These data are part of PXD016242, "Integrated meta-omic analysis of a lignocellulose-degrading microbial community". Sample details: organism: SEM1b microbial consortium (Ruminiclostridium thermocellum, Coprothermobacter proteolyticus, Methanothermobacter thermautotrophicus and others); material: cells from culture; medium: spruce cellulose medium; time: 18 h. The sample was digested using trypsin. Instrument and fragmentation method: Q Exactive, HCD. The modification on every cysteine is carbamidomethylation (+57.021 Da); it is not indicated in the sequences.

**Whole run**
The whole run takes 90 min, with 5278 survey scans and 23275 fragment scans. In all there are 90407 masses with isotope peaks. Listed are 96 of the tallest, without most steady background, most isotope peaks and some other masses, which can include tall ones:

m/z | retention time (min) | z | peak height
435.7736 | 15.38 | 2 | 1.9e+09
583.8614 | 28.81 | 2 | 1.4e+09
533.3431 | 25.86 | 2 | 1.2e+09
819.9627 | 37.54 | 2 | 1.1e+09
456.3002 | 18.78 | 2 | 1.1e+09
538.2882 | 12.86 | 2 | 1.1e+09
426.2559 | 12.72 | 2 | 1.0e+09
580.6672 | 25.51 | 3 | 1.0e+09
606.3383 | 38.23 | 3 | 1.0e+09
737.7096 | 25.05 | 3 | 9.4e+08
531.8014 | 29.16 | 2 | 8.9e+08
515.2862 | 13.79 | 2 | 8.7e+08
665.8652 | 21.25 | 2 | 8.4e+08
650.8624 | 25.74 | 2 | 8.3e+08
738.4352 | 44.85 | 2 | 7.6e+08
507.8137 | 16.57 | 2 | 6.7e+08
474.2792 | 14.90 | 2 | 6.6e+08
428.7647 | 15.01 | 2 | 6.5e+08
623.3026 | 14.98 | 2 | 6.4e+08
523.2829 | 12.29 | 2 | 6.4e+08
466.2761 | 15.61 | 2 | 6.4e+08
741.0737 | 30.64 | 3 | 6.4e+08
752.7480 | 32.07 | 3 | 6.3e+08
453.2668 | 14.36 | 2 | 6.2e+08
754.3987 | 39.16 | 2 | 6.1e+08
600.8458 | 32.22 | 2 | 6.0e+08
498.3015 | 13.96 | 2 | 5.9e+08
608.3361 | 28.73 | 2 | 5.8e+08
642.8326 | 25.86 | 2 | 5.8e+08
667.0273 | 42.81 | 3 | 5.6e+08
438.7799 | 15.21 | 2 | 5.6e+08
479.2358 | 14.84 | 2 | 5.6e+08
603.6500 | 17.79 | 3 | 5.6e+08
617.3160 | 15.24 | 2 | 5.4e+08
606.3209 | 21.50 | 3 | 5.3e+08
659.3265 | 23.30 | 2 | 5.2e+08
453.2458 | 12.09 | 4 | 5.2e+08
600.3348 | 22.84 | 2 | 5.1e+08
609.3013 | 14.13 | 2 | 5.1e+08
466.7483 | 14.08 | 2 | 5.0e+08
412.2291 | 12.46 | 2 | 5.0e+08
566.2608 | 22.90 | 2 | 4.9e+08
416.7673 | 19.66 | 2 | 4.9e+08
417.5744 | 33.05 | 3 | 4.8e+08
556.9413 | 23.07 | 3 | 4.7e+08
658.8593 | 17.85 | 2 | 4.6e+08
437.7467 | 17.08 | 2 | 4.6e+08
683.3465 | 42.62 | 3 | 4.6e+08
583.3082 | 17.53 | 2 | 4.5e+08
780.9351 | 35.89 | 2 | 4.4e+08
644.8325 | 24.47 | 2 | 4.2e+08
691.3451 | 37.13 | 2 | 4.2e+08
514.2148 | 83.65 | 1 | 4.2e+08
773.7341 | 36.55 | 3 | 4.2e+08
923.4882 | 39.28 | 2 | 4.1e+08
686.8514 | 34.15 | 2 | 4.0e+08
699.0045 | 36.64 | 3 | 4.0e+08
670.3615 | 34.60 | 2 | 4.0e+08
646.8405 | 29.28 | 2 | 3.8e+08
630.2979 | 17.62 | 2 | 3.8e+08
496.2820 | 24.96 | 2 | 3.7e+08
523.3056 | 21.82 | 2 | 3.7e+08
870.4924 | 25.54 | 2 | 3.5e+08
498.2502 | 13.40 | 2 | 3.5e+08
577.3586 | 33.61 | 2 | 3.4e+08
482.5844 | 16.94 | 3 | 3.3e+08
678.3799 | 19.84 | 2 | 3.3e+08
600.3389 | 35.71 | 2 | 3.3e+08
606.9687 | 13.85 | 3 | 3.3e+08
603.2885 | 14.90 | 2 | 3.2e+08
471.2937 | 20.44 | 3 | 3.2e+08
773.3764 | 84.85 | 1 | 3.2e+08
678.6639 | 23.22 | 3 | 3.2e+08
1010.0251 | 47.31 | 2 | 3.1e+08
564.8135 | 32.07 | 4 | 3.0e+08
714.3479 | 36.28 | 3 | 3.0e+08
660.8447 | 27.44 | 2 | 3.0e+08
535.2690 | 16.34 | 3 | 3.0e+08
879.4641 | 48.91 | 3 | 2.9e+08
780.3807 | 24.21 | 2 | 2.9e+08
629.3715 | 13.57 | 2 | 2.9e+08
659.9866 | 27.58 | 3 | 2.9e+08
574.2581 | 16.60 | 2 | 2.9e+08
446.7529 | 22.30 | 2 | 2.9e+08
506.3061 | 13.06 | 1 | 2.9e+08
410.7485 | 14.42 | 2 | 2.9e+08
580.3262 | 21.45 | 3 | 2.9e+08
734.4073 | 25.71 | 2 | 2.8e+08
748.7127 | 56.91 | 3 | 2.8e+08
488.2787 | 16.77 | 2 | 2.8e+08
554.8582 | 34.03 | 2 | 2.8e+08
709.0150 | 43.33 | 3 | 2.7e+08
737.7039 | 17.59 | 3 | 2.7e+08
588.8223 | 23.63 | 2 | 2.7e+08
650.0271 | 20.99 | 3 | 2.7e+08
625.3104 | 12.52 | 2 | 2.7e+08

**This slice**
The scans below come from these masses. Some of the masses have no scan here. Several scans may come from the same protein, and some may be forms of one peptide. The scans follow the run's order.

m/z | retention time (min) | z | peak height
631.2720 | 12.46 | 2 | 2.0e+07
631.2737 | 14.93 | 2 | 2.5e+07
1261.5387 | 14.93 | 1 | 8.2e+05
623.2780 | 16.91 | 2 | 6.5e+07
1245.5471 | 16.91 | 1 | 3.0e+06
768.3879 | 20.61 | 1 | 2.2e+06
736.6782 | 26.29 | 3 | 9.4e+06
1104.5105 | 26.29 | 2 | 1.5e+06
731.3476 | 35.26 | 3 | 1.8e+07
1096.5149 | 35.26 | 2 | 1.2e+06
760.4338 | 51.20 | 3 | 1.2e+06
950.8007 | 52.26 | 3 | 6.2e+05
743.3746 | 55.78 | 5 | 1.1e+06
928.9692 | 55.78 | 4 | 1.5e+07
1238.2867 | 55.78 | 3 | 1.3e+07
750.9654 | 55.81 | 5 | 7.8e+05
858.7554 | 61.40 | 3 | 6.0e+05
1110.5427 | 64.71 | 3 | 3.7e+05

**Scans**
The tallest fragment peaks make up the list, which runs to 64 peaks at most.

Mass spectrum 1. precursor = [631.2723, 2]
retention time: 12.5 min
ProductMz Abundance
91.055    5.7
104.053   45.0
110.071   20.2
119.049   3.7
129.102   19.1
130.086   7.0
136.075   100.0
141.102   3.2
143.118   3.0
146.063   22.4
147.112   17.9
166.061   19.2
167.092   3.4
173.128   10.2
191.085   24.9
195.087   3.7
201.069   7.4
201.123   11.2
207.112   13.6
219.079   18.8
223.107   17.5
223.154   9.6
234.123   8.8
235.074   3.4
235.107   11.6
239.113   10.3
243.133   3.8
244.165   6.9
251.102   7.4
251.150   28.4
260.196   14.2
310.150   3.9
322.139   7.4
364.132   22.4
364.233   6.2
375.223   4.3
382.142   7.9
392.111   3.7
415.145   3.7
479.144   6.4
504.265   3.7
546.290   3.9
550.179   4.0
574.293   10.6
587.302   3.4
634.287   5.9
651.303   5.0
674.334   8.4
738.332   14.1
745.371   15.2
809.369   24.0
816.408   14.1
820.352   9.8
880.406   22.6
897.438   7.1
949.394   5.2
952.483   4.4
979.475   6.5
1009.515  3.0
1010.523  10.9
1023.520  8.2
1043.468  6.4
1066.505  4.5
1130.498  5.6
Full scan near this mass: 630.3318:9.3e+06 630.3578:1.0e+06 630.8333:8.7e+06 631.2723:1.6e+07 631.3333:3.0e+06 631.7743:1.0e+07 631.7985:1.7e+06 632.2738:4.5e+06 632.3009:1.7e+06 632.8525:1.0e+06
Interpretation: MSYAASM[+15.9949]EDIK
Confidence: very strong
Other candidates: nothing close
From: Aminotransferase (COPRO5265_1194, B5Y9Q5, Coprothermobacter proteolyticus)
Fragment assignments: {"immonium M": 104.053, "y(1)-H2O": 129.102, "y(1)-NH3": 130.086, "immonium Y": 136.075, "y(1)": 147.112, "a(2)": 191.085, "b(2)-H2O": 201.069, "int(YA-CO)": 207.112, "b(2)": 219.079, "int(SY-CO)": 223.107, "int(SM[+15.9949])": 235.074, "int(YA)": 235.107, "int(SY)": 251.102, "y(2)": 260.196, "int(SYA)": 322.139, "b(3)-H2O": 364.132, "y(3)": 375.223, "b(3)": 382.142, "int(M[+15.9949]ED)": 392.111, "int(SM[+15.9949]ED)": 479.144, "y(4)": 504.265, "y(5)-CH4SO": 587.302, "y(5)": 651.303, "y(6)-CH4SO": 674.334, "y(6)": 738.332, "y(7)-CH4SO": 745.371, "y(7)": 809.369, "y(8)-CH4SO": 816.408, "y(8)": 880.406, "y(9)-CH4SO": 979.475, "y(9)": 1043.468, "y(10)-CH4SO": 1066.505, "y(10)": 1130.498}

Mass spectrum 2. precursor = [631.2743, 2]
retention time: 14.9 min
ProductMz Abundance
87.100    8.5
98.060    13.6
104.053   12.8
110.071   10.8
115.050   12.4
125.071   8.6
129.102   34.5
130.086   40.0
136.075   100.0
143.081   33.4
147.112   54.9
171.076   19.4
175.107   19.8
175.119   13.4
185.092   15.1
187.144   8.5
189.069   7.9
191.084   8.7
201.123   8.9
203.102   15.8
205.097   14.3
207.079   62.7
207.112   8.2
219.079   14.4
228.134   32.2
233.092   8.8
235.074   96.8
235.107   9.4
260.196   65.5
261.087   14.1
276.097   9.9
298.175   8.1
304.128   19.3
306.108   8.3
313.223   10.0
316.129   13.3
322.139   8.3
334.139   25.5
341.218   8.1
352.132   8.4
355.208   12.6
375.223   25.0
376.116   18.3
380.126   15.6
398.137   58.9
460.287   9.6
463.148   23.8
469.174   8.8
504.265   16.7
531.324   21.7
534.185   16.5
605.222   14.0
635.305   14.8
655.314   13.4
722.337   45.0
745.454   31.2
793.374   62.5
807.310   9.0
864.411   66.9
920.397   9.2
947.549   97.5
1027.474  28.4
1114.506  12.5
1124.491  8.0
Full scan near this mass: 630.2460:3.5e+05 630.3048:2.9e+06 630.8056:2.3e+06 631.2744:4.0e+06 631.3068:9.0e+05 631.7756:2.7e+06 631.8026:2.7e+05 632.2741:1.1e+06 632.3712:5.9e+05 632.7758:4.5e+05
Same precursor as scan 1, but 2 min later. A modification may sit on another residue here, which would move the fragments between the two sites. Shared peaks include scan 1's y(1), y(2), y(3) and y(4).
Interpretation: M[+15.9949]SYAASMEDIK
Confidence: very strong
Other candidates: nothing close
From: Aminotransferase (COPRO5265_1194, B5Y9Q5, Coprothermobacter proteolyticus)
Fragment assignments: {"immonium M": 104.053, "y(1)-H2O": 129.102, "y(1)-NH3": 130.086, "immonium Y": 136.075, "int(AA)": 143.081, "y(1)": 147.112, "b(2)-CH4SO": 171.076, "int(SM-CO)": 191.084, "a(2)": 207.079, "int(YA-CO)": 207.112, "int(SM)": 219.079, "b(2)": 235.074, "int(YA)": 235.107, "y(2)": 260.196, "int(SYA-H2O)": 304.128, "int(SYA)": 322.139, "b(3)-CH4SO": 334.139, "y(3)": 375.223, "int(MED)": 376.116, "b(3)-H2O": 380.126, "b(3)": 398.137, "int(SMED)": 463.148, "b(4)": 469.174, "y(4)": 504.265, "y(5)": 635.305, "y(6)": 722.337, "y(7)": 793.374, "y(8)": 864.411, "y(9)": 1027.474, "y(10)": 1114.506}

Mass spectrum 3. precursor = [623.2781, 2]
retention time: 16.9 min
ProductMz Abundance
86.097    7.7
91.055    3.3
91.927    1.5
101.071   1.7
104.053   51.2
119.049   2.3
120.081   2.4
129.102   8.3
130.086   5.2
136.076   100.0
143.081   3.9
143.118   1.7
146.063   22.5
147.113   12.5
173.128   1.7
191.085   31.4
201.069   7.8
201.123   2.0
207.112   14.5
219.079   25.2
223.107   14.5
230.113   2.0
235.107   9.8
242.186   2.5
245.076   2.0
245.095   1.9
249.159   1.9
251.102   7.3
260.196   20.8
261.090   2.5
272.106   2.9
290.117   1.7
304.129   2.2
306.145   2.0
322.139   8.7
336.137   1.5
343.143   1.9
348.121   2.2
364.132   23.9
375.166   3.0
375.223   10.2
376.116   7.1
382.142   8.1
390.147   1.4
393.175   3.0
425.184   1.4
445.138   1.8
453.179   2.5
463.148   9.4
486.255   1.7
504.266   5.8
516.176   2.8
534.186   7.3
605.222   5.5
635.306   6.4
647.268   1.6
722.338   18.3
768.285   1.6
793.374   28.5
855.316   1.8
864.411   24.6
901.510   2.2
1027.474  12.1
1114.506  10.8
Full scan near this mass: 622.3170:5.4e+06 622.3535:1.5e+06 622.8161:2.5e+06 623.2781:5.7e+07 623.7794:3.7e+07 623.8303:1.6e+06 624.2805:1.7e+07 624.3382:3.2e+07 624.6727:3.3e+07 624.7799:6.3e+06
Compared with scan 1, this peptide measures about 15.99 Da lighter. Shared peaks include scan 1's b(2), b(3), y(1), y(2), y(3) and y(4). Shifted by that mass: scan 1's y(5) to 635.306, y(6) to 722.338, y(7) to 793.374, y(8) to 864.411, y(9) to 1027.474.
Interpretation: MSYAASMEDIK
Confidence: very strong
Other candidates: nothing close
From: Aminotransferase (COPRO5265_1194, B5Y9Q5, Coprothermobacter proteolyticus)
Fragment assignments: {"immonium L/I": 86.097, "immonium M": 104.053, "y(1)-H2O": 129.102, "y(1)-NH3": 130.086, "immonium Y": 136.076, "int(AA)": 143.081, "y(1)": 147.113, "a(2)": 191.085, "b(2)-H2O": 201.069, "int(YA-CO)": 207.112, "b(2)": 219.079, "int(SY-CO)": 223.107, "int(AAS)": 230.113, "int(YA)": 235.107, "y(2)-H2O": 242.186, "int(ED)": 245.076, "int(SY)": 251.102, "y(2)": 260.196, "int(ME)": 261.090, "int(ASM-H2O)": 272.106, "int(ASM)": 290.117, "int(SYA-H2O)": 304.129, "int(YAA)": 306.145, "int(SYA)": 322.139, "int(SME)": 348.121, "b(3)-H2O": 364.132, "y(3)": 375.223, "int(MED)": 376.116, "b(3)": 382.142, "int(SYAA)": 393.175, "a(4)": 425.184, "b(4)": 453.179, "int(SMED)": 463.148, "y(4)-H2O": 486.255, "y(4)": 504.266, "y(5)": 635.306, "y(6)": 722.338, "y(7)": 793.374, "y(8)": 864.411, "y(9)": 1027.474, "y(10)": 1114.506}

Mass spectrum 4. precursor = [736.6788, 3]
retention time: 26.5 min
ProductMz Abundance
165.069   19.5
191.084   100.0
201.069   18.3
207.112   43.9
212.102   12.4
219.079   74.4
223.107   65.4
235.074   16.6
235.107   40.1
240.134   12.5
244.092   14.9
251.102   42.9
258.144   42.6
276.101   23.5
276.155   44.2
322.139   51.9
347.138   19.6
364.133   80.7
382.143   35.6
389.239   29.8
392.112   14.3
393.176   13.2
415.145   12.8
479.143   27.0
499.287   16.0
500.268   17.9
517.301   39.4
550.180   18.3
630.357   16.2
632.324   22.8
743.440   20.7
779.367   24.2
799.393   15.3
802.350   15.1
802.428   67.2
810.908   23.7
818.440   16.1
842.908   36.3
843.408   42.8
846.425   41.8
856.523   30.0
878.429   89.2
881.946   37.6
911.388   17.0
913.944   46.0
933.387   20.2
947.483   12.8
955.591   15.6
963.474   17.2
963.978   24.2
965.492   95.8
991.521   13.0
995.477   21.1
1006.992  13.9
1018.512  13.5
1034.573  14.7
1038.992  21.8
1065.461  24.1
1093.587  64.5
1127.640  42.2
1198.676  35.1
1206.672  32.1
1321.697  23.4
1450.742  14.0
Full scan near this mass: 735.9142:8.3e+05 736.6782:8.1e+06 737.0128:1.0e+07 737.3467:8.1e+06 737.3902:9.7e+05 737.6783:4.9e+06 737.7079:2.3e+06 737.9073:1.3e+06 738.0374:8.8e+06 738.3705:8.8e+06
Compared with scan 2, the neutral mass is about 946.48 Da heavier. Shifted by that mass: scan 2's y(1) to 1093.587 (y(9) here), y(2) to 1206.672 (y(10) here), y(3) to 1321.697 (y(11) here), y(4) to 1450.742 (y(12) here).
Interpretation: MSYAASM[+15.9949]EDIKYGLDQLEK
Confidence: very strong
Other candidates: nothing close
From: Aminotransferase (COPRO5265_1194, B5Y9Q5, Coprothermobacter proteolyticus)
Fragment assignments: {"a(2)": 191.084, "b(2)-H2O": 201.069, "int(YA-CO)": 207.112, "b(2)": 219.079, "int(SY-CO)": 223.107, "int(SM[+15.9949])": 235.074, "int(YA)": 235.107, "int(DQ)": 244.092, "int(SY)": 251.102, "y(2)-H2O": 258.144, "y(2)": 276.155, "int(SYA)": 322.139, "b(3)-H2O": 364.133, "b(3)": 382.143, "y(3)": 389.239, "int(M[+15.9949]ED)": 392.112, "int(SYAA)": 393.176, "int(SM[+15.9949]ED)": 479.143, "y(4)-H2O": 499.287, "y(4)-NH3": 500.268, "y(4)": 517.301, "y(5)": 632.324, "y(13)^2": 799.393, "y(7)": 802.428, "y(14)-CH4SO^2": 810.908, "y(14)^2": 842.908, "y(14)^2 13C": 843.408, "y(15)-CH4SO^2": 846.425, "y(15)^2": 878.429, "y(16)-CH4SO^2": 881.946, "y(16)^2": 913.944, "y(8)-H2O": 947.483, "y(17)-CH4SO^2": 963.474, "y(17)-CH4SO^2 13C": 963.978, "y(8)": 965.492, "y(17)^2": 995.477, "y(18)-CH4SO^2": 1006.992, "y(18)^2": 1038.992, "y(9)": 1093.587, "y(10)": 1206.672, "y(11)": 1321.697, "y(12)": 1450.742}

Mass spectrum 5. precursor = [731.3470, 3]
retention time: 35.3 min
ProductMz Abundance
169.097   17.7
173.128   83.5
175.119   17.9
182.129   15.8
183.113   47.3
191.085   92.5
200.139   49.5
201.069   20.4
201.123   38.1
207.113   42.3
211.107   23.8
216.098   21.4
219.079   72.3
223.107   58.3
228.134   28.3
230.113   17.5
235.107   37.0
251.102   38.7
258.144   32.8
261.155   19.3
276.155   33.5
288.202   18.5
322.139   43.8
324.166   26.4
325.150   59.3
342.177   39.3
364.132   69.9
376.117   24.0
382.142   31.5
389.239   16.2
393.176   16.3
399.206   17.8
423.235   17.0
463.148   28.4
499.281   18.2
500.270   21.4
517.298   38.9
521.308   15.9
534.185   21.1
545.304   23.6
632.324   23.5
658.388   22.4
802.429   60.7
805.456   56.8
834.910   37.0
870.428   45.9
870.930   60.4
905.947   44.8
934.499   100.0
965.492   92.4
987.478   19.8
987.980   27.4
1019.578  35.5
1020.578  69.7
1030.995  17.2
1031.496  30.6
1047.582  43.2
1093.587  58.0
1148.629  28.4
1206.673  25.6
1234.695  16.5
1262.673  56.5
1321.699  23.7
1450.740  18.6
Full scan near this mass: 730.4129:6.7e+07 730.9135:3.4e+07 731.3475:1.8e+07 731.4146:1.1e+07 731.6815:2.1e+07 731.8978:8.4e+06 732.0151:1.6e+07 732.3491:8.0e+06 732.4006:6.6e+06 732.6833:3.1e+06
Compared with scan 4, the neutral mass is about 16.00 Da lighter. Recurring here: scan 4's y(4), y(5), y(7), y(8), y(9), y(10), y(11) and y(12). Moved by the same mass, divided by the ion's charge: that scan's y(14)^2 to 834.910, y(15)^2 to 870.428, y(16)^2 to 905.947, y(17)^2 to 987.478, y(18)^2 to 1030.995.
Interpretation: MSYAASMEDIKYGLDQLEK
Confidence: very strong
Other candidates: nothing close
From: Aminotransferase (COPRO5265_1194, B5Y9Q5, Coprothermobacter proteolyticus)
Fragment assignments: {"a(2)": 191.085, "b(2)-H2O": 201.069, "b(2)": 219.079, "int(AAS)": 230.113, "y(2)-H2O": 258.144, "y(2)": 276.155, "int(SYA)": 322.139, "b(3)-H2O": 364.132, "int(MED)": 376.117, "b(3)": 382.142, "y(3)": 389.239, "int(SYAA)": 393.176, "int(SMED)": 463.148, "y(4)-H2O": 499.281, "y(4)-NH3": 500.270, "y(4)": 517.298, "y(5)": 632.324, "y(7)": 802.429, "y(14)^2": 834.910, "y(15)^2": 870.428, "y(15)^2 13C": 870.930, "y(16)^2": 905.947, "y(8)": 965.492, "y(17)^2": 987.478, "y(17)^2 13C": 987.980, "y(18)^2": 1030.995, "y(18)^2 13C": 1031.496, "y(9)": 1093.587, "y(10)": 1206.673, "y(11)": 1321.699, "y(12)": 1450.740}

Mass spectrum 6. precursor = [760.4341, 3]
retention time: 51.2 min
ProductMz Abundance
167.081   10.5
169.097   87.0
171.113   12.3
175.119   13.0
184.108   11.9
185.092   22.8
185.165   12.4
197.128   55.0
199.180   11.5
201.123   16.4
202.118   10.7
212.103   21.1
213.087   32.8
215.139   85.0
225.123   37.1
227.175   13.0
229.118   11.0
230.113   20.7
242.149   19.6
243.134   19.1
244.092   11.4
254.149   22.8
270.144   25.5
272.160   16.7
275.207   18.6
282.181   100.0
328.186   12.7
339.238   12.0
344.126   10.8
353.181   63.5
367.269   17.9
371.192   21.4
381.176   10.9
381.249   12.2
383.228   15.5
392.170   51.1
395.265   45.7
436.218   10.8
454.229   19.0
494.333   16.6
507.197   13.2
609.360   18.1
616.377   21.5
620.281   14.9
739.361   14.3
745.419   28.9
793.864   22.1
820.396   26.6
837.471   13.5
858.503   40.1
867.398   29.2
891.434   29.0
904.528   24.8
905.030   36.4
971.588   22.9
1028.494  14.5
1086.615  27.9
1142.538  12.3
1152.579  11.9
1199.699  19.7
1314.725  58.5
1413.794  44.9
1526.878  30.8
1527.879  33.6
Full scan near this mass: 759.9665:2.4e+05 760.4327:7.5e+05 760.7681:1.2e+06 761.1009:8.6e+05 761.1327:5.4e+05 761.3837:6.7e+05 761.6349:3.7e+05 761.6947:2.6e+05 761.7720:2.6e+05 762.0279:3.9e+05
Interpretation: ELQTPAILVDLDILENNIKK
Confidence: very strong
Other candidates: nothing close
From: Alanine racemase domain protein (TEPIRE1_0050, F4LRJ9, Tepidanaerobacter acetatoxydans)
Fragment assignments: {"a(2)": 215.139, "b(2)-H2O": 225.123, "b(2)": 243.134, "int(TPA)": 270.144, "y(2)": 275.207, "int(PAI)": 282.181, "int(LVD)": 328.186, "b(3)-H2O": 353.181, "b(3)": 371.192, "int(TPAI)": 383.228, "int(PAIL)": 395.265, "b(4)-H2O": 454.229, "int(PAILV)": 494.333, "int(PAILVD)": 609.360, "y(5)": 616.377, "y(6)": 745.419, "y(7)": 858.503, "y(16)^2": 904.528, "y(16)^2 13C": 905.030, "y(8)": 971.588, "y(9)": 1086.615, "y(10)": 1199.699, "y(11)": 1314.725, "y(12)": 1413.794, "y(13)": 1526.878, "y(13) 13C": 1527.879}

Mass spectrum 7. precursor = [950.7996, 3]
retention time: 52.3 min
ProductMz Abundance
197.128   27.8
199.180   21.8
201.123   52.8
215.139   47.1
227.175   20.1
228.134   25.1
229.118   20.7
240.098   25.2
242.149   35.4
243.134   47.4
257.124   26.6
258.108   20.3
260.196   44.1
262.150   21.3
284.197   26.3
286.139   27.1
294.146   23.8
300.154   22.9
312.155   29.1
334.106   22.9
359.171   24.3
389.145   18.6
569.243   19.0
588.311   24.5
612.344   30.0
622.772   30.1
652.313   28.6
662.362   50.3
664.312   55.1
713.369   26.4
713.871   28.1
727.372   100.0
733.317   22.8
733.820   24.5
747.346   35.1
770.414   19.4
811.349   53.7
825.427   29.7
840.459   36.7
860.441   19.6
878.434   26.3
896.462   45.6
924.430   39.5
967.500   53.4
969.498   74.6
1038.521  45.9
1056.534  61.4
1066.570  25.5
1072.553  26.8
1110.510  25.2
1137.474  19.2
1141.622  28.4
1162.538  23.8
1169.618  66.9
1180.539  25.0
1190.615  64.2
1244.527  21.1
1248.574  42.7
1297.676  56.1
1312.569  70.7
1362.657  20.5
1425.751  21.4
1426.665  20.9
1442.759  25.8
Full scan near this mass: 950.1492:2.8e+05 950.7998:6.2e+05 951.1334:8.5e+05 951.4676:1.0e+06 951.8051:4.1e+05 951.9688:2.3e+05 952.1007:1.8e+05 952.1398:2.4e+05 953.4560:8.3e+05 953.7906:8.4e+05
Interpretation: VRENIDLESLQQLSDWIM[+15.9949]SSDDLK
Confidence: very strong
Other candidates: nothing close
From: DHH family (COPRO5265_0943, B5Y925, Coprothermobacter proteolyticus)
Fragment assignments: {"y(2)": 260.196, "int(SDW)": 389.145, "b(5)": 612.344, "y(6)": 664.312, "b(12)^2": 713.369, "b(12)^2 13C": 713.871, "b(6)": 727.372, "y(7)-CH4SO": 747.346, "y(7)": 811.349, "b(7)": 840.459, "y(8)": 924.430, "b(8)": 969.498, "b(9)-H2O": 1038.521, "b(9)": 1056.534, "y(9)": 1110.510, "a(10)": 1141.622, "b(10)": 1169.618, "y(11)-CH4SO": 1248.574, "b(11)": 1297.676, "y(11)": 1312.569}

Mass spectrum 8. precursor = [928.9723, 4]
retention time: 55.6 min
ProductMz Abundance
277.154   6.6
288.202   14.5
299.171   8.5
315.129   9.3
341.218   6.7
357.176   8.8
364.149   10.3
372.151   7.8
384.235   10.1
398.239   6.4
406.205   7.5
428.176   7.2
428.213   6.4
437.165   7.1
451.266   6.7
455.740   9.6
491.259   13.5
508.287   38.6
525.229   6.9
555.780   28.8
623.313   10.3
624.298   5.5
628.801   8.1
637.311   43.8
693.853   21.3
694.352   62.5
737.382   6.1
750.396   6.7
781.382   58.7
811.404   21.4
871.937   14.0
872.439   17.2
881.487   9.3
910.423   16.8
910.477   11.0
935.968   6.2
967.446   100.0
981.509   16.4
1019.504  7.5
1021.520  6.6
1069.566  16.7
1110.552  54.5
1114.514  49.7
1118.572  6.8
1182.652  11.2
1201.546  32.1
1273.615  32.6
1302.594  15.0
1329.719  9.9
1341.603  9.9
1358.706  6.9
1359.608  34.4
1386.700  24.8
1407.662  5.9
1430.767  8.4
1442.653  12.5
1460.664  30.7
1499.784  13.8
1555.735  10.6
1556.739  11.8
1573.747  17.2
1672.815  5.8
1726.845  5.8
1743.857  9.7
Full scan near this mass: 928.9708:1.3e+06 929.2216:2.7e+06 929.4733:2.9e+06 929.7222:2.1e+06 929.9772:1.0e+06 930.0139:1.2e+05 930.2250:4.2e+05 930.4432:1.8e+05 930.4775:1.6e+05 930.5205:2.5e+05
Interpretation: LNRPSNEVAEYLLNEAGVAVLTGTSFGESGEGYLR
Confidence: strong
Other candidates: nothing close
From: Aminotransferase (COPRO5265_1194, B5Y9Q5, Coprothermobacter proteolyticus)
Fragment assignments: {"int(YL)": 277.154, "y(2)": 288.202, "int(AGVA)": 299.171, "int(NEA)": 315.129, "int(LLN)": 341.218, "int(LNE)": 357.176, "int(AEY)": 364.149, "int(NEAG)": 372.151, "b(3)": 384.235, "b(7)^2": 406.205, "int(PSNE)": 428.176, "int(LNEA)": 428.213, "y(3)": 451.266, "b(8)^2": 455.740, "b(9)^2": 491.259, "y(4)": 508.287, "b(10)^2": 555.780, "b(11)-NH3^2": 628.801, "b(11)^2": 637.311, "b(12)^2": 693.853, "y(6)": 694.352, "b(13)^2": 750.396, "y(7)": 781.382, "b(7)": 811.404, "b(15)^2": 871.937, "b(15)^2 13C": 872.439, "y(8)": 910.423, "b(8)": 910.477, "b(17)^2": 935.968, "y(9)": 967.446, "b(9)": 981.509, "b(10)": 1110.552, "y(10)": 1114.514, "b(21)-NH3^2": 1118.572, "y(11)": 1201.546, "b(11)": 1273.615, "y(12)": 1302.594, "y(13)-H2O": 1341.603, "a(12)": 1358.706, "y(13)": 1359.608, "b(12)": 1386.700, "y(14)-H2O": 1442.653, "y(14)": 1460.664, "b(13)": 1499.784, "y(15)-H2O": 1555.735, "y(15)-H2O 13C": 1556.739, "y(15)": 1573.747, "y(16)": 1672.815, "y(17)": 1743.857}

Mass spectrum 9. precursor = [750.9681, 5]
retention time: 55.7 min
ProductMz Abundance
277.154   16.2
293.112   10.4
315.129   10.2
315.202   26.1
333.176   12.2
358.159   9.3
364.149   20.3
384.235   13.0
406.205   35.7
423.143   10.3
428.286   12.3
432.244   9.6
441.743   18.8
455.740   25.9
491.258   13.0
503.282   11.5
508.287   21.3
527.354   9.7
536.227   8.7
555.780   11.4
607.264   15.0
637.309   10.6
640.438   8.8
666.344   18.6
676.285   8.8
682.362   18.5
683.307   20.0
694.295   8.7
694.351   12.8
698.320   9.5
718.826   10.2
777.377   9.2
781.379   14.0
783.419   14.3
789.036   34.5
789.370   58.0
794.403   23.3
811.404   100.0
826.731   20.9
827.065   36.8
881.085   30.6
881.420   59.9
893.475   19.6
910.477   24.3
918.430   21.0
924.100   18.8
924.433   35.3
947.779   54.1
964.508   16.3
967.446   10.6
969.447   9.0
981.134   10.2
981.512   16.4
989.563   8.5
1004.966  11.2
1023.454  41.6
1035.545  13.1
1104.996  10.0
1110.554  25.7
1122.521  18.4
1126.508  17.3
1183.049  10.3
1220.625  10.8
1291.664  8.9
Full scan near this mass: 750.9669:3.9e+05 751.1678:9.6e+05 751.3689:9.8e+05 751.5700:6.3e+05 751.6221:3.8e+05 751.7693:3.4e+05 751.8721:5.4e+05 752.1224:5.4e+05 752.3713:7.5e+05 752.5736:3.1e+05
Interpretation: no reliable match

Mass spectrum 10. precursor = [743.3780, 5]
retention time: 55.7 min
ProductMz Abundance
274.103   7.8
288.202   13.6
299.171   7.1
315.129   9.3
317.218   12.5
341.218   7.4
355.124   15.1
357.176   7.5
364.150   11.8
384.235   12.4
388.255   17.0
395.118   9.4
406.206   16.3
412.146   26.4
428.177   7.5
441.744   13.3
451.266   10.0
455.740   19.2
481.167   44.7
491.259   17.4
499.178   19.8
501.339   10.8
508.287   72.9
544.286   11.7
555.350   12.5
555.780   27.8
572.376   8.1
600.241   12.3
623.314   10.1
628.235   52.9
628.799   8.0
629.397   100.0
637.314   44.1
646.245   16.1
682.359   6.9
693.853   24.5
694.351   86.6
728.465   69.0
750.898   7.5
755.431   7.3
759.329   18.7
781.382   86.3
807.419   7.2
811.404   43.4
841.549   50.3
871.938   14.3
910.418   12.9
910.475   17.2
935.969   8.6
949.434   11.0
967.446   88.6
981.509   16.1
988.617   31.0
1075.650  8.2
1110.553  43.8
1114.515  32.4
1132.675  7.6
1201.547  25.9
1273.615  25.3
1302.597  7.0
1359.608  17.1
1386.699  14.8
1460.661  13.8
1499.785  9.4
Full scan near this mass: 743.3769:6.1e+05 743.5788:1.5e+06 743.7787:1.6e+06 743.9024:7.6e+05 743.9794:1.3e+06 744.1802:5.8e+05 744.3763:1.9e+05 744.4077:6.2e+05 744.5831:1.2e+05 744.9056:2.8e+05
The same neutral mass as scan 8, in a different charge state and at about the same time. Recurring here: that scan's y(7), y(8), y(9), y(10), y(11), y(12), y(13) and y(14).
Interpretation: LNRPSNEVAEYLLNEAGVAVLTGTSFGESGEGYLR
Confidence: very strong
Other candidates: nothing close
From: Aminotransferase (COPRO5265_1194, B5Y9Q5, Coprothermobacter proteolyticus)
Fragment assignments: {"int(GES)": 274.103, "y(2)": 288.202, "int(AGVA)": 299.171, "int(NEA)": 315.129, "int(LLN)": 341.218, "int(LNE)": 357.176, "int(AEY)": 364.150, "b(3)": 384.235, "b(7)^2": 406.206, "int(PSNE)": 428.177, "y(3)": 451.266, "b(8)^2": 455.740, "b(9)^2": 491.259, "y(4)": 508.287, "b(10)^2": 555.780, "b(11)-NH3^2": 628.799, "b(11)^2": 637.314, "b(6)": 682.359, "b(12)^2": 693.853, "y(6)": 694.351, "y(7)": 781.382, "b(14)^2": 807.419, "b(7)": 811.404, "b(15)^2": 871.938, "y(8)": 910.418, "b(8)": 910.475, "b(17)^2": 935.969, "y(9)-H2O": 949.434, "y(9)": 967.446, "b(9)": 981.509, "b(10)": 1110.553, "y(10)": 1114.515, "y(11)": 1201.547, "b(11)": 1273.615, "y(12)": 1302.597, "y(13)": 1359.608, "b(12)": 1386.699, "y(14)": 1460.661, "b(13)": 1499.785}

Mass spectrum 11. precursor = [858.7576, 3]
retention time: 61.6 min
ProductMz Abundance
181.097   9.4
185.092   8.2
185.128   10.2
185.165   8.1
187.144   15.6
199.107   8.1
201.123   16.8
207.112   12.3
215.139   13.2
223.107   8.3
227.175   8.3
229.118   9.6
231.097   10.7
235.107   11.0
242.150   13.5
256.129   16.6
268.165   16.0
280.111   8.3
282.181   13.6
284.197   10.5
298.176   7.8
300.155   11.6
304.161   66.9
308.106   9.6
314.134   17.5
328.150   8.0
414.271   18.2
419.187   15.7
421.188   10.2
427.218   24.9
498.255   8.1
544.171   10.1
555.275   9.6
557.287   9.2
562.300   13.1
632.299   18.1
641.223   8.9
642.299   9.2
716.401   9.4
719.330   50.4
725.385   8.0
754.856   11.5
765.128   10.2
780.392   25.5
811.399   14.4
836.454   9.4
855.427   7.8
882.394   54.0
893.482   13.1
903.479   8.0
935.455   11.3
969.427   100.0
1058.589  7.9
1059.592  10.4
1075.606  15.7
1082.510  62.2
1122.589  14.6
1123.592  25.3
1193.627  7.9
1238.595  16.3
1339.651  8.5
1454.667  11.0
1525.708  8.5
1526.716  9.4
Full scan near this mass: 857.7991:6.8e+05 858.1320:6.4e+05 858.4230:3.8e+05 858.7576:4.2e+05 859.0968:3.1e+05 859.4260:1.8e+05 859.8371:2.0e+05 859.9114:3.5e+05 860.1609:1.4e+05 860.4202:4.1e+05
Interpretation: SSVCFLAGLLADTGVLSYSNVDER at M+1
Confidence: very strong
Other candidates: nothing close
From: DHH family (COPRO5265_0943, B5Y925, Coprothermobacter proteolyticus)
Fragment assignments: {"int(LA)": 185.128, "int(LS)": 201.123, "int(LL)": 227.175, "int(LAG)": 242.150, "b(3)-H2O": 256.129, "int(CF-CO)": 280.111, "int(GLL)": 284.197, "int(LAD)": 300.155, "y(2)": 304.161, "int(CF)": 308.106, "y(3)": 419.187, "int(CFL)": 421.188, "y(5)": 632.299, "y(6)": 719.330, "y(7)": 882.394, "b(9)": 935.455, "y(8)": 969.427, "y(9)": 1082.510, "y(11)": 1238.595, "y(12)": 1339.651, "y(13)": 1454.667, "y(14)": 1525.708, "y(14) 13C": 1526.716}

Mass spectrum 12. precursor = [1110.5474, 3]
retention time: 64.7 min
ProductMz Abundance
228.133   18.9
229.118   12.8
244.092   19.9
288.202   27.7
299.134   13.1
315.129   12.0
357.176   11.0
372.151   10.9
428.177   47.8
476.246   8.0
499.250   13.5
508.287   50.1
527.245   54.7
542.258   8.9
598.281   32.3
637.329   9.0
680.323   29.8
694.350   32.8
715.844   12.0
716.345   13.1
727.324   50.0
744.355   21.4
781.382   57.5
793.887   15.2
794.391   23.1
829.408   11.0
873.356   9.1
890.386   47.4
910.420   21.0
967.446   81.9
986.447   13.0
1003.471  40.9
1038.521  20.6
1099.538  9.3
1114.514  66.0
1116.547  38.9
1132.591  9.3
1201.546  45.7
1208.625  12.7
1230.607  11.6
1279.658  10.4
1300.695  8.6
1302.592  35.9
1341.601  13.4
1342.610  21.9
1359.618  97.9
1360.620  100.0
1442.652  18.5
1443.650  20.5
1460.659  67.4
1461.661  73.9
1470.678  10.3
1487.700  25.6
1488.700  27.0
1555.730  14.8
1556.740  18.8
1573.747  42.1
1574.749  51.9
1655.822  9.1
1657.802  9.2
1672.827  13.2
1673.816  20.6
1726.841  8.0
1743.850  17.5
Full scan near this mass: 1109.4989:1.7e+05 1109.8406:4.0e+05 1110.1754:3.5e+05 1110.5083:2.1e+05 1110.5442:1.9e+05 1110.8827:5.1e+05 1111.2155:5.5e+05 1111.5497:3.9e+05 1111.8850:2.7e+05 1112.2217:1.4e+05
Compared with scan 10, this peptide measures about 383.23 Da lighter. Shared peaks include scan 10's y(6), y(7), y(8), y(9), y(10), y(11), y(12) and y(14). Shifted by that mass: scan 10's b(6) to 299.134 (b(3) here), b(7) to 428.177 (b(4) here), b(8) to 527.245 (b(5) here), b(9) to 598.281 (b(6) here), b(10) to 727.324 (b(7) here).
Interpretation: PSNEVAEYLLNEAGVAVLTGTSFGESGEGYLR
Confidence: very strong
Other candidates: nothing close
From: Aminotransferase (COPRO5265_1194, B5Y9Q5, Coprothermobacter proteolyticus)
Fragment assignments: {"int(LN)": 228.133, "int(EV)": 229.118, "int(NE)": 244.092, "y(2)": 288.202, "b(3)": 299.134, "int(NEA)": 315.129, "int(LNE)": 357.176, "int(NEAG)": 372.151, "b(4)": 428.177, "a(5)": 499.250, "y(4)": 508.287, "b(5)": 527.245, "b(6)": 598.281, "y(5)": 637.329, "y(6)": 694.350, "b(7)": 727.324, "y(7)": 781.382, "b(8)-NH3": 873.356, "b(8)": 890.386, "y(8)": 910.420, "y(9)": 967.446, "b(9)-NH3": 986.447, "b(9)": 1003.471, "b(10)-NH3": 1099.538, "y(10)": 1114.514, "b(10)": 1116.547, "y(11)": 1201.546, "b(11)": 1230.607, "y(12)": 1302.592, "y(13)-H2O": 1341.601, "b(12)-NH3": 1342.610, "y(14)-H2O": 1442.652, "y(14)-H2O 13C": 1443.650, "y(14)": 1460.659, "y(14) 13C": 1461.661, "b(14)-NH3": 1470.678, "b(14)": 1487.700, "b(14) 13C": 1488.700, "y(15)-H2O": 1555.730, "y(15)-H2O 13C": 1556.740, "y(15)": 1573.747, "y(15) 13C": 1574.749, "b(16)": 1657.802, "y(16)": 1672.827, "y(17)": 1743.850}

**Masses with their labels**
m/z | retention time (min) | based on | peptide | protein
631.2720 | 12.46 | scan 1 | MSYAASM[+15.9949]EDIK | Aminotransferase (B5Y9Q5)
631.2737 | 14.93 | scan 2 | M[+15.9949]SYAASMEDIK | Aminotransferase (B5Y9Q5)
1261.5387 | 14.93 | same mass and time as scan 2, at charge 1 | M[+15.9949]SYAASMEDIK | Aminotransferase (B5Y9Q5)
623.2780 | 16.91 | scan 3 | MSYAASMEDIK | Aminotransferase (B5Y9Q5)
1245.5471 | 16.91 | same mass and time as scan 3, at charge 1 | MSYAASMEDIK | Aminotransferase (B5Y9Q5)
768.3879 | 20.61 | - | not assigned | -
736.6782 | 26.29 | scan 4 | MSYAASM[+15.9949]EDIKYGLDQLEK | Aminotransferase (B5Y9Q5)
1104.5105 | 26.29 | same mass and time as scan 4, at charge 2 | MSYAASM[+15.9949]EDIKYGLDQLEK | Aminotransferase (B5Y9Q5)
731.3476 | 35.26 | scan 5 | MSYAASMEDIKYGLDQLEK | Aminotransferase (B5Y9Q5)
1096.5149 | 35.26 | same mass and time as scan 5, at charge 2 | MSYAASMEDIKYGLDQLEK | Aminotransferase (B5Y9Q5)
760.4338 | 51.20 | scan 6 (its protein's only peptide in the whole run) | ELQTPAILVDLDILENNIKK | Alanine racemase domain protein (F4LRJ9) (rests on one peptide)
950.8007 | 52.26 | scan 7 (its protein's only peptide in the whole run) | VRENIDLESLQQLSDWIM[+15.9949]SSDDLK | DHH family (B5Y925) (rests on one peptide)
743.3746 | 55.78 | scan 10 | LNRPSNEVAEYLLNEAGVAVLTGTSFGESGEGYLR | Aminotransferase (B5Y9Q5)
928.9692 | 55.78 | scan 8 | LNRPSNEVAEYLLNEAGVAVLTGTSFGESGEGYLR | Aminotransferase (B5Y9Q5)
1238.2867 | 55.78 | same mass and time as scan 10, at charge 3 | LNRPSNEVAEYLLNEAGVAVLTGTSFGESGEGYLR | Aminotransferase (B5Y9Q5)
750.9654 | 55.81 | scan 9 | not assigned | -
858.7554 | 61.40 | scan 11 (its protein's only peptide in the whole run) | SSVCFLAGLLADTGVLSYSNVDER at M+1 | DHH family (B5Y925) (rests on one peptide)
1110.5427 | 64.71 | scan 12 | PSNEVAEYLLNEAGVAVLTGTSFGESGEGYLR | Aminotransferase (B5Y9Q5)

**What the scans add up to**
- Scans 1, 2, 3, 4, 5, 8, 10 and 12: 4 peptides of Aminotransferase (COPRO5265_1194, B5Y9Q5, Coprothermobacter proteolyticus). These scans cover residues 331-384 of its 391 residues.
- Scans 7 and 11: 2 peptides of DHH family (COPRO5265_0943, B5Y925, Coprothermobacter proteolyticus). These scans cover residues 138-161 and 368-391 of its 411 residues.